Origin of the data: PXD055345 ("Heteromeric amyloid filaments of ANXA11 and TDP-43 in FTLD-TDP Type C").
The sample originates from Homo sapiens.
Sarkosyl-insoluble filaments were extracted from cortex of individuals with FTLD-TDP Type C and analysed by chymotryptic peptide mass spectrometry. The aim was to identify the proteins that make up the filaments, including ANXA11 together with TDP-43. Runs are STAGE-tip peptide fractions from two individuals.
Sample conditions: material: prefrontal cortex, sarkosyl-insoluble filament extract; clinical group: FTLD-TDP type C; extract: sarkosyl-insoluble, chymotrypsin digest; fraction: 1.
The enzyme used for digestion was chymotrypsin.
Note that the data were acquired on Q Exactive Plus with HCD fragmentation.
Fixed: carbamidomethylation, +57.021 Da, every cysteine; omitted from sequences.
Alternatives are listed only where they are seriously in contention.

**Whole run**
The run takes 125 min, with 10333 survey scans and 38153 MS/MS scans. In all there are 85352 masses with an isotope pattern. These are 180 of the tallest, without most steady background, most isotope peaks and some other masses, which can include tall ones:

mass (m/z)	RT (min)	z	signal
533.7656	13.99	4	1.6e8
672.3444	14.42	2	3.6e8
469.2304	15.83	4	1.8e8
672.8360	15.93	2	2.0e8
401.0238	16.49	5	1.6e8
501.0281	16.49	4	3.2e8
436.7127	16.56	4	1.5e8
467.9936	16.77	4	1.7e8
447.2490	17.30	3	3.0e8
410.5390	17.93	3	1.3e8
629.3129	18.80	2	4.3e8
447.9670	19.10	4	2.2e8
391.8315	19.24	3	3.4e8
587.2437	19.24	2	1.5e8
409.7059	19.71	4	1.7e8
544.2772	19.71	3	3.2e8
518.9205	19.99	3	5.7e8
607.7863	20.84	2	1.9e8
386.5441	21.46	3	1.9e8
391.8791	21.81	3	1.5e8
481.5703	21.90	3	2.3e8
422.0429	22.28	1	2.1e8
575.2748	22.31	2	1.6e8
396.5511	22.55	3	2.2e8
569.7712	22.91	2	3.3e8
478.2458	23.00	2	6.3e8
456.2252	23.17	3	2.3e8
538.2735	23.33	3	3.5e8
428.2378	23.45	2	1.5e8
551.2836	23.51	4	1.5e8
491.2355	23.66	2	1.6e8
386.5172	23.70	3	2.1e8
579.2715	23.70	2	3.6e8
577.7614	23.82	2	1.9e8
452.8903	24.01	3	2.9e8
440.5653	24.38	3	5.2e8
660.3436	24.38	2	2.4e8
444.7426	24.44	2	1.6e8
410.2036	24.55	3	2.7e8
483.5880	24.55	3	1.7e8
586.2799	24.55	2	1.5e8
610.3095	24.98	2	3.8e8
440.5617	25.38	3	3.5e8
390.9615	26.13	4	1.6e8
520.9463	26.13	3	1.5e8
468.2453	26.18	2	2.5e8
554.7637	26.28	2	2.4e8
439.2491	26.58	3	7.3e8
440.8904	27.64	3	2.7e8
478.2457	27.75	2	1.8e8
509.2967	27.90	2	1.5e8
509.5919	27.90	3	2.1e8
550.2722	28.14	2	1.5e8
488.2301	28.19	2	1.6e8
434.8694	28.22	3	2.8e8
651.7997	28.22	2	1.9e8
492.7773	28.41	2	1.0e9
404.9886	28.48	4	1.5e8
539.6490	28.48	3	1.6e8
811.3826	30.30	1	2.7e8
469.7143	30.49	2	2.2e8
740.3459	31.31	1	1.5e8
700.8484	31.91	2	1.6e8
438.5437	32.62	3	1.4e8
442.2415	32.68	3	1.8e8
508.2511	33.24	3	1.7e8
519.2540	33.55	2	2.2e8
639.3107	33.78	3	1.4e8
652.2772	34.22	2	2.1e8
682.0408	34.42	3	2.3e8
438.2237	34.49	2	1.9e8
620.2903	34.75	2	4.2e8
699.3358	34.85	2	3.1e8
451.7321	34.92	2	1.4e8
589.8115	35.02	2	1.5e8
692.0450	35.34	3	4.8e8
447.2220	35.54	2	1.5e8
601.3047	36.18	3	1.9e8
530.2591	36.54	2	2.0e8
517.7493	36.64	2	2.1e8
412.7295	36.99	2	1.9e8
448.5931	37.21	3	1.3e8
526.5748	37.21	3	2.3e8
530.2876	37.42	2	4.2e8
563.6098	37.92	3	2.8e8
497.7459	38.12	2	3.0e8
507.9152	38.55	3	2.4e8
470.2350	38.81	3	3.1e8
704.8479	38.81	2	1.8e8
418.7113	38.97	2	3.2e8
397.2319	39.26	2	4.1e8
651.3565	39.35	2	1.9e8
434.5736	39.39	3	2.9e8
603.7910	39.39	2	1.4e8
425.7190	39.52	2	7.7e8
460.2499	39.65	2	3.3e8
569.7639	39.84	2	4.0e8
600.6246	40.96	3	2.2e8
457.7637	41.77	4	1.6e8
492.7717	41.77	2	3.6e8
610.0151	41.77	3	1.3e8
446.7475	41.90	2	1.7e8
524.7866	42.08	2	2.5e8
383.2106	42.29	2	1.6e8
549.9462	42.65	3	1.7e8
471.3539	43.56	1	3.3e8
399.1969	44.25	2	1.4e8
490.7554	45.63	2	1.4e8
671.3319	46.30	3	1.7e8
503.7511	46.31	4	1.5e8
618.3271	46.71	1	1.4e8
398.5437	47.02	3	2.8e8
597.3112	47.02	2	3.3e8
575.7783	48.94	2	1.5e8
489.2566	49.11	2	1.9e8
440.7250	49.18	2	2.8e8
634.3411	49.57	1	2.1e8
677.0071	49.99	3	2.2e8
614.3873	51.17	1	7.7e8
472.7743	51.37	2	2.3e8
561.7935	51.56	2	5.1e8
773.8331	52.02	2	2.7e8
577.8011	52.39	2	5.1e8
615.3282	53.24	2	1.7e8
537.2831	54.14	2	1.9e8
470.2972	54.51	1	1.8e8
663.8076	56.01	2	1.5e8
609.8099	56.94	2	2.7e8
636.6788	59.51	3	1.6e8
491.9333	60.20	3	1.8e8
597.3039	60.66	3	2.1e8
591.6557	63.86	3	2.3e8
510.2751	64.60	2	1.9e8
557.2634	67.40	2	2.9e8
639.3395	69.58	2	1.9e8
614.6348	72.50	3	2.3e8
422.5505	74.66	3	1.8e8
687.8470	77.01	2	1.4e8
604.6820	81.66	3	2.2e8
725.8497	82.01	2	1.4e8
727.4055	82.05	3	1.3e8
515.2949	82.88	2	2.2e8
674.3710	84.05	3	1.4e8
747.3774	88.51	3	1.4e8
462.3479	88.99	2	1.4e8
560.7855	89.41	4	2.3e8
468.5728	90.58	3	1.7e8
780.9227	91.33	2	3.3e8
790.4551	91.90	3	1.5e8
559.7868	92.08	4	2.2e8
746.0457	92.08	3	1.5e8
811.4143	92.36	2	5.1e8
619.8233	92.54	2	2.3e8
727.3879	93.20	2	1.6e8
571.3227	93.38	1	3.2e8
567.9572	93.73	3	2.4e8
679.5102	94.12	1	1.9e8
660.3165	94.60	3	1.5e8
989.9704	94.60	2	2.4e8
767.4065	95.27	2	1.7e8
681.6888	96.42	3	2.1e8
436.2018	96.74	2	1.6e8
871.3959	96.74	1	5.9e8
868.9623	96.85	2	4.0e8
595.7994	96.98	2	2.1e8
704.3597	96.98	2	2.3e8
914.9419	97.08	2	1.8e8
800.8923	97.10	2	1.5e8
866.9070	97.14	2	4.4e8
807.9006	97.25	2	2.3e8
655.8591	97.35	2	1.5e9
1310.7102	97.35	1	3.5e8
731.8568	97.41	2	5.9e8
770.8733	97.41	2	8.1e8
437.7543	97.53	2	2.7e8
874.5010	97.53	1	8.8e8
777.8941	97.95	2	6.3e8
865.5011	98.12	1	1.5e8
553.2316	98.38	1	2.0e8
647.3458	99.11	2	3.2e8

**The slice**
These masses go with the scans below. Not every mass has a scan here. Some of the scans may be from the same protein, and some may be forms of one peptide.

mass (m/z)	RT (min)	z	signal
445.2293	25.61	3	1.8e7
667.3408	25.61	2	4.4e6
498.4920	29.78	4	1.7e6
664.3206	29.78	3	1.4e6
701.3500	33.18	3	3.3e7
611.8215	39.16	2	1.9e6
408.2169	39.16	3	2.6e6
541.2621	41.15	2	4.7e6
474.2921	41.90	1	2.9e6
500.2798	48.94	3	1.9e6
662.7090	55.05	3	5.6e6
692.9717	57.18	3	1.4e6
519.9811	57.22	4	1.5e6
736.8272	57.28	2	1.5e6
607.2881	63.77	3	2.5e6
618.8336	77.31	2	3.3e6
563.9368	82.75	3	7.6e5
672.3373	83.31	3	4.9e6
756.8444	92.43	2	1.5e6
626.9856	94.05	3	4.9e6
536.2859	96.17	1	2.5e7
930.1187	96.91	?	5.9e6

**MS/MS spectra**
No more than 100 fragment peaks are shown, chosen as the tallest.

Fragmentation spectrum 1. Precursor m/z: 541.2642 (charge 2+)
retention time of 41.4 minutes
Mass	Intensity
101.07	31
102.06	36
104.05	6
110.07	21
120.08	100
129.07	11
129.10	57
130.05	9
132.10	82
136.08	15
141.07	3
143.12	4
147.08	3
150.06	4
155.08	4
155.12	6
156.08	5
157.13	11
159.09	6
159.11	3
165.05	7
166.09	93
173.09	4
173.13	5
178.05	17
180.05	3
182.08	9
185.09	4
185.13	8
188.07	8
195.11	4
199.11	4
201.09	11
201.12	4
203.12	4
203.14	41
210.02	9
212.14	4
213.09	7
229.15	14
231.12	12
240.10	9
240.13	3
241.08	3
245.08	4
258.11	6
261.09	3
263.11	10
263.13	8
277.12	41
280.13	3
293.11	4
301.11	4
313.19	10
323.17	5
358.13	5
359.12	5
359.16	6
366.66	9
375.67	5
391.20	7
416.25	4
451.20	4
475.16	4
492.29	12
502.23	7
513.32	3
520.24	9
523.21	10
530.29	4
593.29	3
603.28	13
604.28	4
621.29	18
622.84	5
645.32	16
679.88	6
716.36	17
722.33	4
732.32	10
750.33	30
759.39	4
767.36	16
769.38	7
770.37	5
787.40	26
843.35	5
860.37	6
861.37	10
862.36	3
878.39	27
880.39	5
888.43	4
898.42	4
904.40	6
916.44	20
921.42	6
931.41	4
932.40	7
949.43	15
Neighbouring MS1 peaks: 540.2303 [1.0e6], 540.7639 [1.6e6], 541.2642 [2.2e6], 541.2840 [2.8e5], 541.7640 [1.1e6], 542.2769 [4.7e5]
Putative IDs:
1. KSSINDAAEF	90%
From: Unconventional myosin-Id (MYO1D, O94832)
Matched peaks:
- y1, 166.09
- b4, 416.25
- b5, 530.29
- b6, 645.32
- b6^2+, 323.17
- b7, 716.36
- b8, 787.40
- b9, 916.44
- y2-18, 277.12
- b2-17, 199.11
- b8-18, 769.38
- b8-17, 770.37
- b9-18, 898.42
- int(DAA), 258.11
- int(NDA), 301.11
- imm(E), 102.06
- imm(F), 120.08

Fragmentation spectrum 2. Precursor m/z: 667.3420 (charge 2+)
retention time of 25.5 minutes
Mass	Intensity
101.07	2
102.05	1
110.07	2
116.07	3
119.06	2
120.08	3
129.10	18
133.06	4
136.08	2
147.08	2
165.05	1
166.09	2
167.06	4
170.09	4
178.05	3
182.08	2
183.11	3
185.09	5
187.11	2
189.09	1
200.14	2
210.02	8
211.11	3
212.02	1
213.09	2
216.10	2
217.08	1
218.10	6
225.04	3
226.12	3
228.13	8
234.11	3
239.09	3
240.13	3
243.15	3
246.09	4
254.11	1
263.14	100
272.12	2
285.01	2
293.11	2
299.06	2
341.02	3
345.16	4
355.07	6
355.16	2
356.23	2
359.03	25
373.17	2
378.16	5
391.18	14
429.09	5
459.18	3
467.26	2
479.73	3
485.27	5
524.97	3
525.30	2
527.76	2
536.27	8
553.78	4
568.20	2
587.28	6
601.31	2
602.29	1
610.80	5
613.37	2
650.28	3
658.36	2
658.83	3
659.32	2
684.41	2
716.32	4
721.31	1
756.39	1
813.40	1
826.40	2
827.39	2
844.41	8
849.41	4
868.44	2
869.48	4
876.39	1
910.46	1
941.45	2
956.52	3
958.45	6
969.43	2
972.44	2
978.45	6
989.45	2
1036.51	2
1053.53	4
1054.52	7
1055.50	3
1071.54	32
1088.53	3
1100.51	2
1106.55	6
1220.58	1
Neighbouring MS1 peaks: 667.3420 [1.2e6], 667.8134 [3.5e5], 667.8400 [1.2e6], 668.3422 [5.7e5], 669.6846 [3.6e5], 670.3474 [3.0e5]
Putative IDs:
1. INKEKAGQSDPF	99%
From: NAD-dependent protein deacetylase sirtuin-2 (SIRT2, Q8IXJ6)
Matched peaks:
- y1, 166.09
- y2, 263.14
- y3, 378.16
- y7, 721.31
- y8, 849.41
- y9, 978.45
- y10, 1106.55
- y10^2+, 553.78
- y11, 1220.58
- y11^2+, 610.80
- b2, 228.13
- b3, 356.23
- b4, 485.27
- b5, 613.37
- b6, 684.41
- b8, 869.48
- b9, 956.52
- b10, 1071.54
- b10^2+, 536.27
- y10-18, 1088.53
- y11-17^2+, 602.29
- b2-17, 211.11
- b4-18, 467.26
- b10-18, 1053.53
- b10-17, 1054.52
- b10-17^2+, 527.76
- a2, 200.14
- int(DP-28), 185.09
- int(DP), 213.09
- int(QS), 216.10
- int(NK), 243.15
- imm(Q), 101.07
- imm(E), 102.05
- imm(F), 120.08

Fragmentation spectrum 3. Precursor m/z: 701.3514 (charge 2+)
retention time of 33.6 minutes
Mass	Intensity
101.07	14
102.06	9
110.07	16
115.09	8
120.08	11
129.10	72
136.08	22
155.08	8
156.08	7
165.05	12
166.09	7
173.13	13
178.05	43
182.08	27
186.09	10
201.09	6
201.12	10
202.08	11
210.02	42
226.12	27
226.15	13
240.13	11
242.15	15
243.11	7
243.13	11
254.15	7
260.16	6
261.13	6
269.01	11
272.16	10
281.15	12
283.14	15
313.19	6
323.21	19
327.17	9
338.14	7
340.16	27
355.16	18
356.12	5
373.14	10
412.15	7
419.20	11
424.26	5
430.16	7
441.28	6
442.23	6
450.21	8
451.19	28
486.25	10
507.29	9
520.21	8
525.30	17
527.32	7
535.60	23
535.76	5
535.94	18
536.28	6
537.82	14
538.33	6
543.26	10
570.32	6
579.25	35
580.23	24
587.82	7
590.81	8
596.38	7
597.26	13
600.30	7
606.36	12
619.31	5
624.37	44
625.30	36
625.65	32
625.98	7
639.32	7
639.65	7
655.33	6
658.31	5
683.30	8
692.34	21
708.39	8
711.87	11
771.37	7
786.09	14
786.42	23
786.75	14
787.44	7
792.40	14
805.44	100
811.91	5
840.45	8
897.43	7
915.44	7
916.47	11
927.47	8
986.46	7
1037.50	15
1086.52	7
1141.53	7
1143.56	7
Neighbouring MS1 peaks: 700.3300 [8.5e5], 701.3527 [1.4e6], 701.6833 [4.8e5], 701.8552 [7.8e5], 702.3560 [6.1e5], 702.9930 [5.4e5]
Putative IDs:
1. QGGPQEPPKTTVY	99%
From: Cysteine-rich and transmembrane domain-containing protein 1 (CYSTM1, Q9H1C7)
Matched peaks:
- y1, 182.08
- y2, 281.15
- y6, 708.39
- y7, 805.44
- b2, 186.09
- b3, 243.11
- b4, 340.16
- b6, 597.26
- y7-18, 787.44
- y8-18, 916.47
- y11-17^2+, 600.30
- b5-18, 450.21
- b5-17, 451.19
- b6-18, 579.25
- b6-17, 580.23
- a1, 101.07
- p-18^2+, 692.34
- int(GPQ), 283.14
- int(PPK), 323.21
- int(PQE), 355.16
- int(PPKT), 424.26
- int(PPKTT), 525.30
- int(PKTTV), 527.32
- int(PPKTTV), 624.37
- imm(E), 102.06
- imm(Y), 136.08

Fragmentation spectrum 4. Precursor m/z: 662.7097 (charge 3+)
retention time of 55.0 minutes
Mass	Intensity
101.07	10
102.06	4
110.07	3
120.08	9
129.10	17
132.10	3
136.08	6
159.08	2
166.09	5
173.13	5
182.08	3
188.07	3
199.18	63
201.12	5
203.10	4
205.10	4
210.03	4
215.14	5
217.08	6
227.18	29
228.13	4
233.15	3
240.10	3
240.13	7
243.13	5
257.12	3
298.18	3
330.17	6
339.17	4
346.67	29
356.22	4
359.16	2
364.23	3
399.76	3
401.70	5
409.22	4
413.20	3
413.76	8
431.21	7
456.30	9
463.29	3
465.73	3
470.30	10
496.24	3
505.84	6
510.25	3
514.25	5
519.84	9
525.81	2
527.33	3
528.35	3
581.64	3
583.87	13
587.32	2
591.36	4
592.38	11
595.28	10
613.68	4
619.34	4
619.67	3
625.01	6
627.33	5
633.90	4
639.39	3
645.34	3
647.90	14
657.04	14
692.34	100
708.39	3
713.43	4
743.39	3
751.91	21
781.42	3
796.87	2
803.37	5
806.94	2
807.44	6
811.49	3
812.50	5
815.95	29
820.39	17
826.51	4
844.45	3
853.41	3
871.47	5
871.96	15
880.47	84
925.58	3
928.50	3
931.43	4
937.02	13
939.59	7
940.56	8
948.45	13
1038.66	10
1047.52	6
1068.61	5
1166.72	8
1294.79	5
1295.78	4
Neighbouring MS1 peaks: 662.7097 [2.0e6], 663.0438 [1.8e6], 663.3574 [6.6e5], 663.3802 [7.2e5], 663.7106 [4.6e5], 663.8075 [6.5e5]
Putative IDs:
1. LLEKSRVIVQQPGERSF	99%
From: Unconventional myosin-Id (MYO1D, O94832)
Matched peaks:
- y1, 166.09
- y3, 409.22
- y5, 595.28
- y6, 692.34
- y6^2+, 346.67
- y7, 820.39
- y8, 948.45
- y9, 1047.52
- y12^2+, 708.39
- y13^2+, 751.91
- y14^2+, 815.95
- y15^2+, 880.47
- y15^3+, 587.32
- y16^2+, 937.02
- y16^3+, 625.01
- b2, 227.18
- b3, 356.22
- b6^2+, 364.23
- b7, 826.51
- b7^2+, 413.76
- b8^2+, 470.30
- b9, 1038.66
- b9^2+, 519.84
- b10, 1166.72
- b10^2+, 583.87
- b11^2+, 647.90
- y7-17, 803.37
- y7-18^2+, 401.70
- y8-17, 931.43
- y8-18^2+, 465.73
- y13-17^2+, 743.39
- y14-18^2+, 806.94
- y14-17^2+, 807.44
- y15-18^2+, 871.47
- y15-17^2+, 871.96
- y16-17^2+, 928.50
- a2, 199.18
- p-17^3+, 657.04
- int(LE-28), 215.14
- int(VQ), 228.13
- int(LE), 243.13
- int(QQ), 257.12
- imm(Q), 101.07
- imm(E), 102.06
- imm(F), 120.08

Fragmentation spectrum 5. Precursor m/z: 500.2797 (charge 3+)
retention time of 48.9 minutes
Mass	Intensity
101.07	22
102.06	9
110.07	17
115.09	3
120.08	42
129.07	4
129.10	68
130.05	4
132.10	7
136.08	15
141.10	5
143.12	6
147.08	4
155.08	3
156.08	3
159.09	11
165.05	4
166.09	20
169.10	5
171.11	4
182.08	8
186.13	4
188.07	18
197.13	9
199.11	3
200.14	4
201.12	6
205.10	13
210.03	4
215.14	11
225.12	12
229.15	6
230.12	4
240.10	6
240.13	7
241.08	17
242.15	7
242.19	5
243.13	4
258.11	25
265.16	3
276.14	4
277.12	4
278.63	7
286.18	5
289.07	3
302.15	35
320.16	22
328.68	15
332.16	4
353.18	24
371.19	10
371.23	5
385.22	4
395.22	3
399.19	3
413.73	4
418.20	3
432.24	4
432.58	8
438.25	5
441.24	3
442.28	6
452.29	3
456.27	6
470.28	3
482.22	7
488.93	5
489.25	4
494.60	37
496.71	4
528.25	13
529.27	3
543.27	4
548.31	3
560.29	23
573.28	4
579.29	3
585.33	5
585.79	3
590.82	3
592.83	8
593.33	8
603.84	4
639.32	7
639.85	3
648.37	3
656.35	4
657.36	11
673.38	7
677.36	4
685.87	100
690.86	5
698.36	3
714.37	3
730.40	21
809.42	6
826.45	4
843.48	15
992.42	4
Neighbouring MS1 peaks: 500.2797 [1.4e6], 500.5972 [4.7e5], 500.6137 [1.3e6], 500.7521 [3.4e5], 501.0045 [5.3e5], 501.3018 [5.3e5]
Putative IDs:
1. KGQRADLGLQRAW	99%
From: Unconventional myosin-Id (MYO1D, O94832)
Matched peaks:
- y1, 205.10
- y2, 276.14
- y3, 432.24
- y4, 560.29
- y5, 673.38
- y6, 730.40
- y7, 843.48
- y10^2+, 593.33
- y11^2+, 657.36
- y12^2+, 685.87
- b2, 186.13
- b4, 470.28
- b6, 656.35
- b6^2+, 328.68
- b7^2+, 385.22
- b8, 826.45
- b8^2+, 413.73
- y4-17, 543.27
- y12-17^2+, 677.36
- b2-17, 169.10
- b6-17, 639.32
- b6-17^2+, 320.16
- b8-17, 809.42
- b11-17^2+, 603.84
- p-17^3+, 494.60
- imm(Q), 101.07
- imm(W), 159.09

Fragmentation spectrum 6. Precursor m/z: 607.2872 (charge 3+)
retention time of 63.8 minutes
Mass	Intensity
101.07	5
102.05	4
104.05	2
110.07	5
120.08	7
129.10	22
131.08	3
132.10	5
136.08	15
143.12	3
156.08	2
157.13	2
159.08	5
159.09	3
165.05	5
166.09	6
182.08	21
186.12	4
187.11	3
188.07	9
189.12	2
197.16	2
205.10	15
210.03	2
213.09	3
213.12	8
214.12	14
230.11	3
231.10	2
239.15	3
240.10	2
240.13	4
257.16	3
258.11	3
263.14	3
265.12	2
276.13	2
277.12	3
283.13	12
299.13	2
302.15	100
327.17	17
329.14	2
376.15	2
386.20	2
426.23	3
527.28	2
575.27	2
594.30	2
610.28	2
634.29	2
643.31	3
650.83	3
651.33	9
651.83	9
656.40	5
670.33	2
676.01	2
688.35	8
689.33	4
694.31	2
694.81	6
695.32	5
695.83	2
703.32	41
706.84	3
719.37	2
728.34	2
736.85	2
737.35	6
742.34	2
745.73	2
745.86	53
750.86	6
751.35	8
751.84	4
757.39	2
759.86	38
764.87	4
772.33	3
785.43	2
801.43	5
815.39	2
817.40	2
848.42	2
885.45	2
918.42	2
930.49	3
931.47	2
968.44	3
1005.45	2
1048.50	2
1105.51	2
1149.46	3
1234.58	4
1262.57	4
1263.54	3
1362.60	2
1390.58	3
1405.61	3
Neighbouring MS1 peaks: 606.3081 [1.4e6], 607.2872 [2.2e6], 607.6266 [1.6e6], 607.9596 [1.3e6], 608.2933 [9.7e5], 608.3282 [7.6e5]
Putative IDs:
1. KQEQEEYQREGIPW	90%
From: Unconventional myosin-Id (MYO1D, O94832)
Matched peaks:
- y1, 205.10
- y2, 302.15
- y6, 757.39
- y7, 885.45
- y8, 1048.50
- b2, 257.16
- b3, 386.20
- b5, 643.31
- b6, 772.33
- b9^2+, 610.28
- b11, 1405.61
- b11^2+, 703.32
- b12^2+, 759.86
- b2-18, 239.15
- b2-17, 240.13
- b2-18^2+, 120.08
- b11-18^2+, 694.31
- b11-17^2+, 694.81
- b12-18^2+, 750.86
- b12-17^2+, 751.35
- int(QE-28), 230.11
- int(QE-18), 240.10
- int(QE), 258.11
- imm(Q), 101.07
- imm(E), 102.05
- imm(Y), 136.08
- imm(W), 159.09

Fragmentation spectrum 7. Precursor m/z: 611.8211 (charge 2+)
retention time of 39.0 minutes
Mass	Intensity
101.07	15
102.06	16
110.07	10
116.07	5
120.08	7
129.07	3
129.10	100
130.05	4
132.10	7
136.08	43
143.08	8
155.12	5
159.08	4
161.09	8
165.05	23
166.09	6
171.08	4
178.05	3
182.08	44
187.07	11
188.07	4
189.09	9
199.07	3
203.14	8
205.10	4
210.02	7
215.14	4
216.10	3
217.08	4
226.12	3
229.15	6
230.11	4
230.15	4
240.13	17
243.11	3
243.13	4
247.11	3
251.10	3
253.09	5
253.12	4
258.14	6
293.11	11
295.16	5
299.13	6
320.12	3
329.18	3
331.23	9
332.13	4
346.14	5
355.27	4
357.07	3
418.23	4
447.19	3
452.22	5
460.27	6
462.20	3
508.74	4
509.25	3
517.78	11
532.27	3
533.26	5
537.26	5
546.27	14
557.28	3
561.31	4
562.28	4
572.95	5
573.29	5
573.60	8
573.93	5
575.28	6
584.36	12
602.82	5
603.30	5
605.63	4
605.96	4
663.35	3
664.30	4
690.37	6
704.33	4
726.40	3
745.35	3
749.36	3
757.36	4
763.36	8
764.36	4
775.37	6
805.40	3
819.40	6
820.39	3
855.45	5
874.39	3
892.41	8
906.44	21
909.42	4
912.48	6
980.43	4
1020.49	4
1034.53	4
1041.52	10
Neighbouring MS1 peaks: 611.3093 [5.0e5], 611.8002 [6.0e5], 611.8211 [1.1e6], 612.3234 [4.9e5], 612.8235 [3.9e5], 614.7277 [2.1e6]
Putative IDs:
1. STKTDMVEKAL	99%
From: Unconventional myosin-Id (MYO1D, O94832)
Matched peaks:
- y1, 132.10
- y2, 203.14
- y3, 331.23
- y4, 460.27
- y9^2+, 517.78
- b2, 189.09
- b4, 418.23
- b5, 533.26
- b6, 664.30
- b7, 763.36
- b8, 892.41
- b9, 1020.49
- b10^2+, 546.27
- b2-18, 171.08
- b7-18, 745.35
- b8-18, 874.39
- b10-18^2+, 537.26
- a2, 161.09
- p-18^2+, 602.82
- p-17^2+, 603.30
- imm(E), 102.06

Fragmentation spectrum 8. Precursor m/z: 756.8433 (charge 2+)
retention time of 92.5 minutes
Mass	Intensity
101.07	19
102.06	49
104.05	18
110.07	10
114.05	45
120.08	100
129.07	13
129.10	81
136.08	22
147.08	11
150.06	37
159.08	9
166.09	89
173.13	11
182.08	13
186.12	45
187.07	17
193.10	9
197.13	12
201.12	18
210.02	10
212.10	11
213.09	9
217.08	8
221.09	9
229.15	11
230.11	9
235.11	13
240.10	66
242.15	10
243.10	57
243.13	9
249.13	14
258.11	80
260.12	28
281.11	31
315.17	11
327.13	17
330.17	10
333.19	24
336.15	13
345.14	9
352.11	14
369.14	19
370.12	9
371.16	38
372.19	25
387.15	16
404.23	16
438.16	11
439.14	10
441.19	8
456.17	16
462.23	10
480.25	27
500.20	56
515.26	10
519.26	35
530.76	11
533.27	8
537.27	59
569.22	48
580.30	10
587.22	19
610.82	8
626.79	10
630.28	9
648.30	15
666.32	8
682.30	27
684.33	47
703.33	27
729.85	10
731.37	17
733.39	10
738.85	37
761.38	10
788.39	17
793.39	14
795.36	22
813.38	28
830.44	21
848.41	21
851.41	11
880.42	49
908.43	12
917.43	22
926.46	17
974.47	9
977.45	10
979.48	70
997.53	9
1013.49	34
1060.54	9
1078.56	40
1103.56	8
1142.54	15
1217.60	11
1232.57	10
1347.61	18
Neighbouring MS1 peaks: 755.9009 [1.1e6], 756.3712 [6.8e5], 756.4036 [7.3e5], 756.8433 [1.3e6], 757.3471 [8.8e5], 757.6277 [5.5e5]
Putative IDs:
1. [+42.0106]-AEQESLEFGKADF	99%
From: Unconventional myosin-Id (MYO1D, O94832)
Matched peaks:
- y1, 166.09
- y2, 281.11
- y4, 480.25
- y5, 537.27
- y6, 684.33
- y7, 813.38
- y8, 926.46
- y9, 1013.49
- y10, 1142.54
- b1, 114.05
- b2, 243.10
- b3, 371.16
- b4, 500.20
- b5, 587.22
- b11, 1232.57
- b12, 1347.61
- y4-18, 462.23
- y5-18, 519.26
- y6-18, 666.32
- y7-18, 795.36
- y11-18^2+, 626.79
- b5-18, 569.22
- b6-18, 682.30
- int(KAD), 315.17
- int(QES-18), 327.13
- int(ESL), 330.17
- int(FGK), 333.19
- int(QES), 345.14
- int(EQE-18), 369.14
- int(GKAD), 372.19
- int(EQE), 387.15
- int(FGKA), 404.23
- imm(Q), 101.07
- imm(E), 102.06
- imm(F), 120.08

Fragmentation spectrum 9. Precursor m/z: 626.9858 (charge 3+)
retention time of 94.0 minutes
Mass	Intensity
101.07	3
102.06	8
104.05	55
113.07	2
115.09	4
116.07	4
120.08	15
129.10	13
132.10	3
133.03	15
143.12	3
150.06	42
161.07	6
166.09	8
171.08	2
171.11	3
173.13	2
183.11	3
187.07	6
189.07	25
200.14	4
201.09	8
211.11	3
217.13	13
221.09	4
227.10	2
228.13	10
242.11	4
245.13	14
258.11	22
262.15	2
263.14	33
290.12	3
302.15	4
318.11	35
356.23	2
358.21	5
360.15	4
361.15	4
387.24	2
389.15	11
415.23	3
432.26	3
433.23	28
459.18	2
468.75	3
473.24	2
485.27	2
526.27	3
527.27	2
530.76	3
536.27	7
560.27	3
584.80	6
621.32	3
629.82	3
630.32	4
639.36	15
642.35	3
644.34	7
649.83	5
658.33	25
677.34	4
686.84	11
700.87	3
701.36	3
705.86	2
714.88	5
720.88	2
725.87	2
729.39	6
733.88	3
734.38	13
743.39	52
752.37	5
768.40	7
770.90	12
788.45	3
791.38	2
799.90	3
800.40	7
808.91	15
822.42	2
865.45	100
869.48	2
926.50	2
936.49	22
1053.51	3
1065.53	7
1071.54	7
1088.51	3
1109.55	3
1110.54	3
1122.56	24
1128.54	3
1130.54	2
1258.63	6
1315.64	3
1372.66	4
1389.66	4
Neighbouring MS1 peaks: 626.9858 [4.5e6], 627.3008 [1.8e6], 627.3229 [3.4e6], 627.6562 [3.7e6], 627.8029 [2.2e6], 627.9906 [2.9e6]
Against scan 2, the neutral mass is about 545.27 Da heavier. The peaks in common include scan 2's b2, b3, b4, b8, b10 and b10^2+.
Putative IDs:
1. INKEKAGQSDPFLGMIM	99%
From: NAD-dependent protein deacetylase sirtuin-2 (SIRT2, Q8IXJ6)
Matched peaks:
- y1, 150.06
- y2, 263.14
- b2, 228.13
- b3, 356.23
- b4, 485.27
- b8, 869.48
- b10, 1071.54
- b10^2+, 536.27
- b11^2+, 584.80
- b12^2+, 658.33
- b13^2+, 714.88
- b14^2+, 743.39
- b15^2+, 808.91
- b16^2+, 865.45
- b2-17, 211.11
- b10-18^2+, 527.27
- b12-17^2+, 649.83
- b13-18^2+, 705.86
- b14-18^2+, 734.38
- b15-18^2+, 799.90
- b15-17^2+, 800.40
- a2, 200.14
- int(LG-28), 143.12
- int(GM-28), 161.07
- int(LG), 171.11
- int(GM), 189.07
- int(PF-28), 217.13
- int(PF), 245.13
- int(LGM), 302.15
- int(PFL), 358.21
- int(DPF), 360.15
- int(PFLG), 415.23
- int(DPFL), 473.24
- imm(Q), 101.07
- imm(E), 102.06
- imm(M), 104.05
- imm(F), 120.08

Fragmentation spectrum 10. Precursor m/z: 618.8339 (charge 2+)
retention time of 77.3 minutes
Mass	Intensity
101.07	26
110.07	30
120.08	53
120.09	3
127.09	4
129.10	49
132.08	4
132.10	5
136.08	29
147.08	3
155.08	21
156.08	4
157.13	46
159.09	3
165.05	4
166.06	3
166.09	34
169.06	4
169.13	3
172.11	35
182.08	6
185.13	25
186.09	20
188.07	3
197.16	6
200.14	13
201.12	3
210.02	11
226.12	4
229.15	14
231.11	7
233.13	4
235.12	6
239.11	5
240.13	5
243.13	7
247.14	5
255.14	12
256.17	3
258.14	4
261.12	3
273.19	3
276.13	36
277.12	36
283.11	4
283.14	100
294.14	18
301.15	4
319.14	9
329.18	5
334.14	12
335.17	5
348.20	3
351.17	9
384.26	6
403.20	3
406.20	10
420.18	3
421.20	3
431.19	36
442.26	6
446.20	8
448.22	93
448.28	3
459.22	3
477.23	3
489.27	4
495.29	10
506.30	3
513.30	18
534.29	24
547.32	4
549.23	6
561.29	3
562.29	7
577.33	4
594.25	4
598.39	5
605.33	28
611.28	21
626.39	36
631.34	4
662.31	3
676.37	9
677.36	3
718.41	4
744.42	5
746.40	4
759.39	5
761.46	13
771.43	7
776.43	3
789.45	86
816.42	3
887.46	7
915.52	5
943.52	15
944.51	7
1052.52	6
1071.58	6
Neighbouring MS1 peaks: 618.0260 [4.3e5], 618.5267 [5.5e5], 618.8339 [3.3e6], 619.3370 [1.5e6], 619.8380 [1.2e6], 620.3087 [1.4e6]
Putative IDs:
1. ALAKELYPGQF	99%
From: NAD-dependent protein deacetylase sirtuin-2 (SIRT2, Q8IXJ6)
Matched peaks:
- y1, 166.09
- y2, 294.14
- y3, 351.17
- y4, 448.22
- y5, 611.28
- b2, 185.13
- b3, 256.17
- b4, 384.26
- b5, 513.30
- b6, 626.39
- b7, 789.45
- b9, 943.52
- b10, 1071.58
- y2-18, 276.13
- y2-17, 277.12
- y3-17, 334.14
- y4-17, 431.19
- y5-17, 594.25
- b5-18, 495.29
- b7-18, 771.43
- a2, 157.13
- a6, 598.39
- a7, 761.46
- a9, 915.52
- int(PG-28), 127.09
- int(PG), 155.08
- int(GQ), 186.09
- int(AK), 200.14
- int(YP-28), 233.13
- int(KE-18), 240.13
- int(EL), 243.13
- int(KE), 258.14
- int(YP), 261.12
- int(PGQ), 283.14
- int(AKE), 329.18
- int(ELY), 406.20
- int(LAKE), 442.26
- int(YPGQ), 446.20
- int(KELY), 534.29
- imm(Q), 101.07
- imm(F), 120.08
- imm(Y), 136.08

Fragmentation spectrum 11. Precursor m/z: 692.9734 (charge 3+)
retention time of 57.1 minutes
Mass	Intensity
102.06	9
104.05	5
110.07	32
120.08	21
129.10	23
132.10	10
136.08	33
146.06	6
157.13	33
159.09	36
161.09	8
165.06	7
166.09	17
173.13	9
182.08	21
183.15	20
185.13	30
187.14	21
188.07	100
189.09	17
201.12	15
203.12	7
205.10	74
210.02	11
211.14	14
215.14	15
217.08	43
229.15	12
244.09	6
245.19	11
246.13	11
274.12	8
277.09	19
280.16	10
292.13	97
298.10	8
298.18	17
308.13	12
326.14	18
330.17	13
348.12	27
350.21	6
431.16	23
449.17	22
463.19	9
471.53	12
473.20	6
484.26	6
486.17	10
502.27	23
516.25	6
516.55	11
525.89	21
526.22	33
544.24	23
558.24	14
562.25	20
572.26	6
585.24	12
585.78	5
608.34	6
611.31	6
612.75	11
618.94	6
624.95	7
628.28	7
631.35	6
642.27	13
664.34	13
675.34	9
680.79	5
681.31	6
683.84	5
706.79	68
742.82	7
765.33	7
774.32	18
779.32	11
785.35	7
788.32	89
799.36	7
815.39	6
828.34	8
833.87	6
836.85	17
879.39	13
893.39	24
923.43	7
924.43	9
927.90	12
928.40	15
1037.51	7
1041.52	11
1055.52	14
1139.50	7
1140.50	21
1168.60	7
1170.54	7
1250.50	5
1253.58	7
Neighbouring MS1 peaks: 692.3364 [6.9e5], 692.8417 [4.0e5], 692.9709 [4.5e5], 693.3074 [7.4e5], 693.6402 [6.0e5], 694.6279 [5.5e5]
Putative IDs:
1. TSHCVSASCRHEYPLSW	99%
From: NAD-dependent protein deacetylase sirtuin-2 (SIRT2, Q8IXJ6)
Matched peaks:
- y1, 205.10
- y2, 292.13
- y4, 502.27
- b2, 189.09
- b3, 326.14
- b4, 486.17
- b5, 585.24
- b11^2+, 642.27
- b12^2+, 706.79
- b13^2+, 788.32
- b14^2+, 836.85
- b15^2+, 893.39
- y2-18, 274.12
- y4-18, 484.26
- b3-18, 308.13
- b13-18^2+, 779.32
- b14-17^2+, 828.34
- b16-18^2+, 927.90
- b16-17^2+, 928.40
- a2, 161.09
- int(PLS-18), 280.16
- int(PLS), 298.18
- imm(E), 102.06
- imm(H), 110.07
- imm(Y), 136.08
- imm(W), 159.09

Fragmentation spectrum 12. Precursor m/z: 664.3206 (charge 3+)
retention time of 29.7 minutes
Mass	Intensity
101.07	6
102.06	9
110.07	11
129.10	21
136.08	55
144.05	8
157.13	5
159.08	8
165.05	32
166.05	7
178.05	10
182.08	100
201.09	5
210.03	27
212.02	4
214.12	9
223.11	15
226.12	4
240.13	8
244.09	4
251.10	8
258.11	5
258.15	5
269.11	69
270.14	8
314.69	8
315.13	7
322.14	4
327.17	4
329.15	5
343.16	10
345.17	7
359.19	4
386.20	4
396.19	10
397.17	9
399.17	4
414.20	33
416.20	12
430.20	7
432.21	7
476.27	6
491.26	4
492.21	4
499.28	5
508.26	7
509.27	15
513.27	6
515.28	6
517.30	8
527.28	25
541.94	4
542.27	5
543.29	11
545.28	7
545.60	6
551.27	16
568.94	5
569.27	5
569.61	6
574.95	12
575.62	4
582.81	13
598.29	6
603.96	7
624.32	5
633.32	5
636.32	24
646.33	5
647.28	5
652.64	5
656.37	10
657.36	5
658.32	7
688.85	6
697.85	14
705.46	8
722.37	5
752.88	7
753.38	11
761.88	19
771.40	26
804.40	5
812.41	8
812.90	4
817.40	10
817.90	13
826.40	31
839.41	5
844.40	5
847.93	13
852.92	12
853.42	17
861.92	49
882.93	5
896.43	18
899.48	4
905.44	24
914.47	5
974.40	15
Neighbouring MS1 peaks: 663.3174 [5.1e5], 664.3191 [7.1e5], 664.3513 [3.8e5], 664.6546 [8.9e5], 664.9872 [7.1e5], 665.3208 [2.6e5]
Putative IDs:
1. TGRDIIDKQHTEQEASY	99%
From: Unconventional myosin-Id (MYO1D, O94832)
Matched peaks:
- y1, 182.08
- y2, 269.11
- b2, 159.08
- b4, 430.20
- b5, 543.29
- b6, 656.37
- b7, 771.40
- b7^2+, 386.20
- b10^2+, 582.81
- b12^2+, 697.85
- b13^2+, 761.88
- b14^2+, 826.40
- b15^2+, 861.92
- b16^2+, 905.44
- y2-18, 251.10
- y3-18, 322.14
- b12-18^2+, 688.85
- b13-18^2+, 752.88
- b14-18^2+, 817.40
- b14-17^2+, 817.90
- b15-18^2+, 852.92
- b16-18^2+, 896.43
- p-18^3+, 658.32
- int(EA), 201.09
- int(EQ), 258.11
- int(QEA), 329.15
- imm(Q), 101.07
- imm(E), 102.06
- imm(H), 110.07
- imm(Y), 136.08
- b13-18^2+ isotope, 753.38
- b15-18^2+ isotope, 853.42

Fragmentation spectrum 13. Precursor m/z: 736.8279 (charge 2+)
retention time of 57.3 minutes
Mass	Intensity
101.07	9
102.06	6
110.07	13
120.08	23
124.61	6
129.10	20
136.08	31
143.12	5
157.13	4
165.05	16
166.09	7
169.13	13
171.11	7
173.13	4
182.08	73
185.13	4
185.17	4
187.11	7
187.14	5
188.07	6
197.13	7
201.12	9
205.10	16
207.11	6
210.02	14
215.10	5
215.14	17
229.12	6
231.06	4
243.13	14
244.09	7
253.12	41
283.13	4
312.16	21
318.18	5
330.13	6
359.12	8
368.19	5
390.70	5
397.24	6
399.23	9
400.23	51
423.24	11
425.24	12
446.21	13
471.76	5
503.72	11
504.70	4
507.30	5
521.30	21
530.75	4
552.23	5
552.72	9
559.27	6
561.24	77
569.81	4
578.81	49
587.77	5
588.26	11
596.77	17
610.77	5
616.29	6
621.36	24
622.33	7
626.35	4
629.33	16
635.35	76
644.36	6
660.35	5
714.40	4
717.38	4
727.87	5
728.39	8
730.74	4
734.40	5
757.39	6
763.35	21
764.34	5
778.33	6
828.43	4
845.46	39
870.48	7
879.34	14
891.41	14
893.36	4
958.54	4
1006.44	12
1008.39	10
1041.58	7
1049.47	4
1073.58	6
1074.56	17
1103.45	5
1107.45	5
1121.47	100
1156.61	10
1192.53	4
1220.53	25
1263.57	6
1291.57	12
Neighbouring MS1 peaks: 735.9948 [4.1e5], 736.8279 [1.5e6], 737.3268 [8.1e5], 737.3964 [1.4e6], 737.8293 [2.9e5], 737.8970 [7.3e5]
Putative IDs:
1. IERCGFQDDVAY	99%
From: Unconventional myosin-Id (MYO1D, O94832)
Matched peaks:
- y1, 182.08
- y2, 253.12
- b2, 243.13
- b3, 399.23
- b4, 559.27
- b5, 616.29
- b6, 763.35
- b7, 891.41
- b7^2+, 446.21
- b8, 1006.44
- b8^2+, 503.72
- b9, 1121.47
- b9^2+, 561.24
- b10, 1220.53
- b10^2+, 610.77
- b11, 1291.57
- b9-18, 1103.45
- b9-18^2+, 552.23
- b9-17^2+, 552.72
- a2, 215.14
- int(DDV), 330.13
- int(QDD), 359.12
- imm(Q), 101.07
- imm(E), 102.06
- imm(F), 120.08
- imm(Y), 136.08
Probably co-isolated: RKDPYGKPVDIW, charge 2, m/z 737.40; its peaks: y1 205.10, y2 318.18, b3 400.23, y5 629.33, b5 660.35, b7 845.46, b9 1041.58, y9 1074.56, b10 1156.61

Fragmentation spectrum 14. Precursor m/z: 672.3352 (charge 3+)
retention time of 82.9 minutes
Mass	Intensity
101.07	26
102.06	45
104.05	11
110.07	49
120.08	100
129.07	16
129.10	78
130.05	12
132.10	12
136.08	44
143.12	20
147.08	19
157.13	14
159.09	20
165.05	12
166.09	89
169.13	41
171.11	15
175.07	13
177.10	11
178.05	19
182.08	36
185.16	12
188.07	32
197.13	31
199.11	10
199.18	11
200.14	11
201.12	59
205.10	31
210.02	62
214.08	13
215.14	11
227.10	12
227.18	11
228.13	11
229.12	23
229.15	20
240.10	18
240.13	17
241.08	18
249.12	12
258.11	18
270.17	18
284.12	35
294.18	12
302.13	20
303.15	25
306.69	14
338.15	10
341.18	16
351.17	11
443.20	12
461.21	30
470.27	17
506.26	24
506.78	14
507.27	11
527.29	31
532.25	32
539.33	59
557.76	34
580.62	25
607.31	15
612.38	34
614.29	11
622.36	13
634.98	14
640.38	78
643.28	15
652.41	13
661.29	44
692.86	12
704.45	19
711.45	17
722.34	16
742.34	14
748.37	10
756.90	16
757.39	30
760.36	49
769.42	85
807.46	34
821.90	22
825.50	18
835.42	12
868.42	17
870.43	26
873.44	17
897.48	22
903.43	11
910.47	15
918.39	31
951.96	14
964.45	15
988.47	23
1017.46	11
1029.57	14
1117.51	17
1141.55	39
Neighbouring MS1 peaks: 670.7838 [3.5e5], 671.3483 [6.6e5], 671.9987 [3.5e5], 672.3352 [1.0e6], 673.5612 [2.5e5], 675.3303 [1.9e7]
Putative IDs:
1. ERIAGLEQEDLVEAHGTF as its M+1 isotope	99%
From: NAD-dependent protein deacetylase sirtuin-2 (SIRT2, Q8IXJ6)
Matched peaks:
- y1, 166.09
- y4, 461.21
- y5, 532.25
- y6, 661.29
- y7, 760.36
- y8, 873.44
- y9, 988.47
- y10, 1117.51
- b4, 470.27
- b5, 527.29
- b6, 640.38
- b7, 769.42
- b8, 897.48
- b10, 1141.55
- y2-18, 249.12
- y4-18, 443.20
- y6-18, 643.28
- y7-18, 742.34
- y11-18^2+, 614.29
- b6-18, 622.36
- a1, 102.06
- a6, 612.38
- int(EAH), 338.15
- imm(Q), 101.07
- imm(H), 110.07
- imm(F), 120.08

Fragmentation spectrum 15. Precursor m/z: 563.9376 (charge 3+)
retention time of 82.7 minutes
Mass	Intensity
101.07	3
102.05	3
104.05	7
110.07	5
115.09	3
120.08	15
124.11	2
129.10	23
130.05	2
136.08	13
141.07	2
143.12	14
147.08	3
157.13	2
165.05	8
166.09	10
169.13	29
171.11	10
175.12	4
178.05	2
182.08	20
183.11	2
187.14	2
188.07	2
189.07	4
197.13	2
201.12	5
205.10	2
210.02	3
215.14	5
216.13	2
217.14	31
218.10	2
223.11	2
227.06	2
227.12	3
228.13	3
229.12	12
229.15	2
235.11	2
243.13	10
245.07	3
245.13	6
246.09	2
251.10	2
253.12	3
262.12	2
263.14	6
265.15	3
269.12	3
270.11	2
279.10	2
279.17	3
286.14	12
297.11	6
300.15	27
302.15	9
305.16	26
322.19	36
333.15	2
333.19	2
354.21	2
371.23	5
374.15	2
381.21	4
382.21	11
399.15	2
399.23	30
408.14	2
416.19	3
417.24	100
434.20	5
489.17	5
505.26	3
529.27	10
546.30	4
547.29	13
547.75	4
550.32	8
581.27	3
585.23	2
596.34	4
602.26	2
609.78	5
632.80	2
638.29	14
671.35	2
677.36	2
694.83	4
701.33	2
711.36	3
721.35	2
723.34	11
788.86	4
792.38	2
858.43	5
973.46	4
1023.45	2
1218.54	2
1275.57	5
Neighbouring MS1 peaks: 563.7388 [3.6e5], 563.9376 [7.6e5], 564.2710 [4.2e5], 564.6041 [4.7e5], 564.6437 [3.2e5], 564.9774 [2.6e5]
Putative IDs:
1. IMGLGGGMDFDSKKAY	99%
From: NAD-dependent protein deacetylase sirtuin-2 (SIRT2, Q8IXJ6)
Matched peaks:
- y1, 182.08
- y2, 253.12
- y3, 381.21
- y5, 596.34
- y6, 711.36
- y7, 858.43
- y8, 973.46
- y10^2+, 581.27
- y11, 1218.54
- y11^2+, 609.78
- y12, 1275.57
- y12^2+, 638.29
- y13^2+, 694.83
- y14^2+, 723.34
- y15^2+, 788.86
- b2, 245.13
- b3, 302.15
- b6, 529.27
- y2-18, 235.11
- a2, 217.14
- int(GLG), 228.13
- int(GGM), 246.09
- imm(M), 104.05
- imm(F), 120.08
- imm(Y), 136.08

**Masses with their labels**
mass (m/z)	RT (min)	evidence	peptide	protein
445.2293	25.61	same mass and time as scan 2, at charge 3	INKEKAGQSDPF	SIRT2
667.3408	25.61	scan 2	INKEKAGQSDPF	SIRT2
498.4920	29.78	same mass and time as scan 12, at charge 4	TGRDIIDKQHTEQEASY	MYO1D
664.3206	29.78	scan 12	TGRDIIDKQHTEQEASY	MYO1D
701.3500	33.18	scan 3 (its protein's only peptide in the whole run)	QGGPQEPPKTTVY	CYSTM1 (rests on one peptide)
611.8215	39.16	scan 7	STKTDMVEKAL	MYO1D
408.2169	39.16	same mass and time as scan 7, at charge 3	STKTDMVEKAL	MYO1D
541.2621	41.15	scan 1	KSSINDAAEF	MYO1D
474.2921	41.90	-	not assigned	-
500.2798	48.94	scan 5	KGQRADLGLQRAW	MYO1D
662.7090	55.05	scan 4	LLEKSRVIVQQPGERSF	MYO1D
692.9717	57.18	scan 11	TSHCVSASCRHEYPLSW	SIRT2
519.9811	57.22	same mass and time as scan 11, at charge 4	TSHCVSASCRHEYPLSW	SIRT2
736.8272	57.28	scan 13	IERCGFQDDVAY	MYO1D
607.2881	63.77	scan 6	KQEQEEYQREGIPW	MYO1D
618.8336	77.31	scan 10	ALAKELYPGQF	SIRT2
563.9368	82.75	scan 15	IMGLGGGMDFDSKKAY	SIRT2
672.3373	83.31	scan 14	ERIAGLEQEDLVEAHGTF as its M+1 isotope	SIRT2
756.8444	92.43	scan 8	[+42.0106]-AEQESLEFGKADF	MYO1D
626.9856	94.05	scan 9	INKEKAGQSDPFLGMIM	SIRT2
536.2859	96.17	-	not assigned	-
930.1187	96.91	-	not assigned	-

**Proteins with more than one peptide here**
- Scans 1, 4, 5, 6, 7, 8, 12 and 13: 8 peptides of Unconventional myosin-Id (MYO1D, O94832). These scans cover residues 2-14, 185-201, 238-247, 305-315, 322-338, 417-430, 663-674 and 811-823 of its 1006 residues.
- Scans 2, 9, 10, 11, 14 and 15: 6 peptides of NAD-dependent protein deacetylase sirtuin-2 (SIRT2, Q8IXJ6). These scans cover residues 133-143, 173-190, 192-208 and 285-315 of its 389 residues.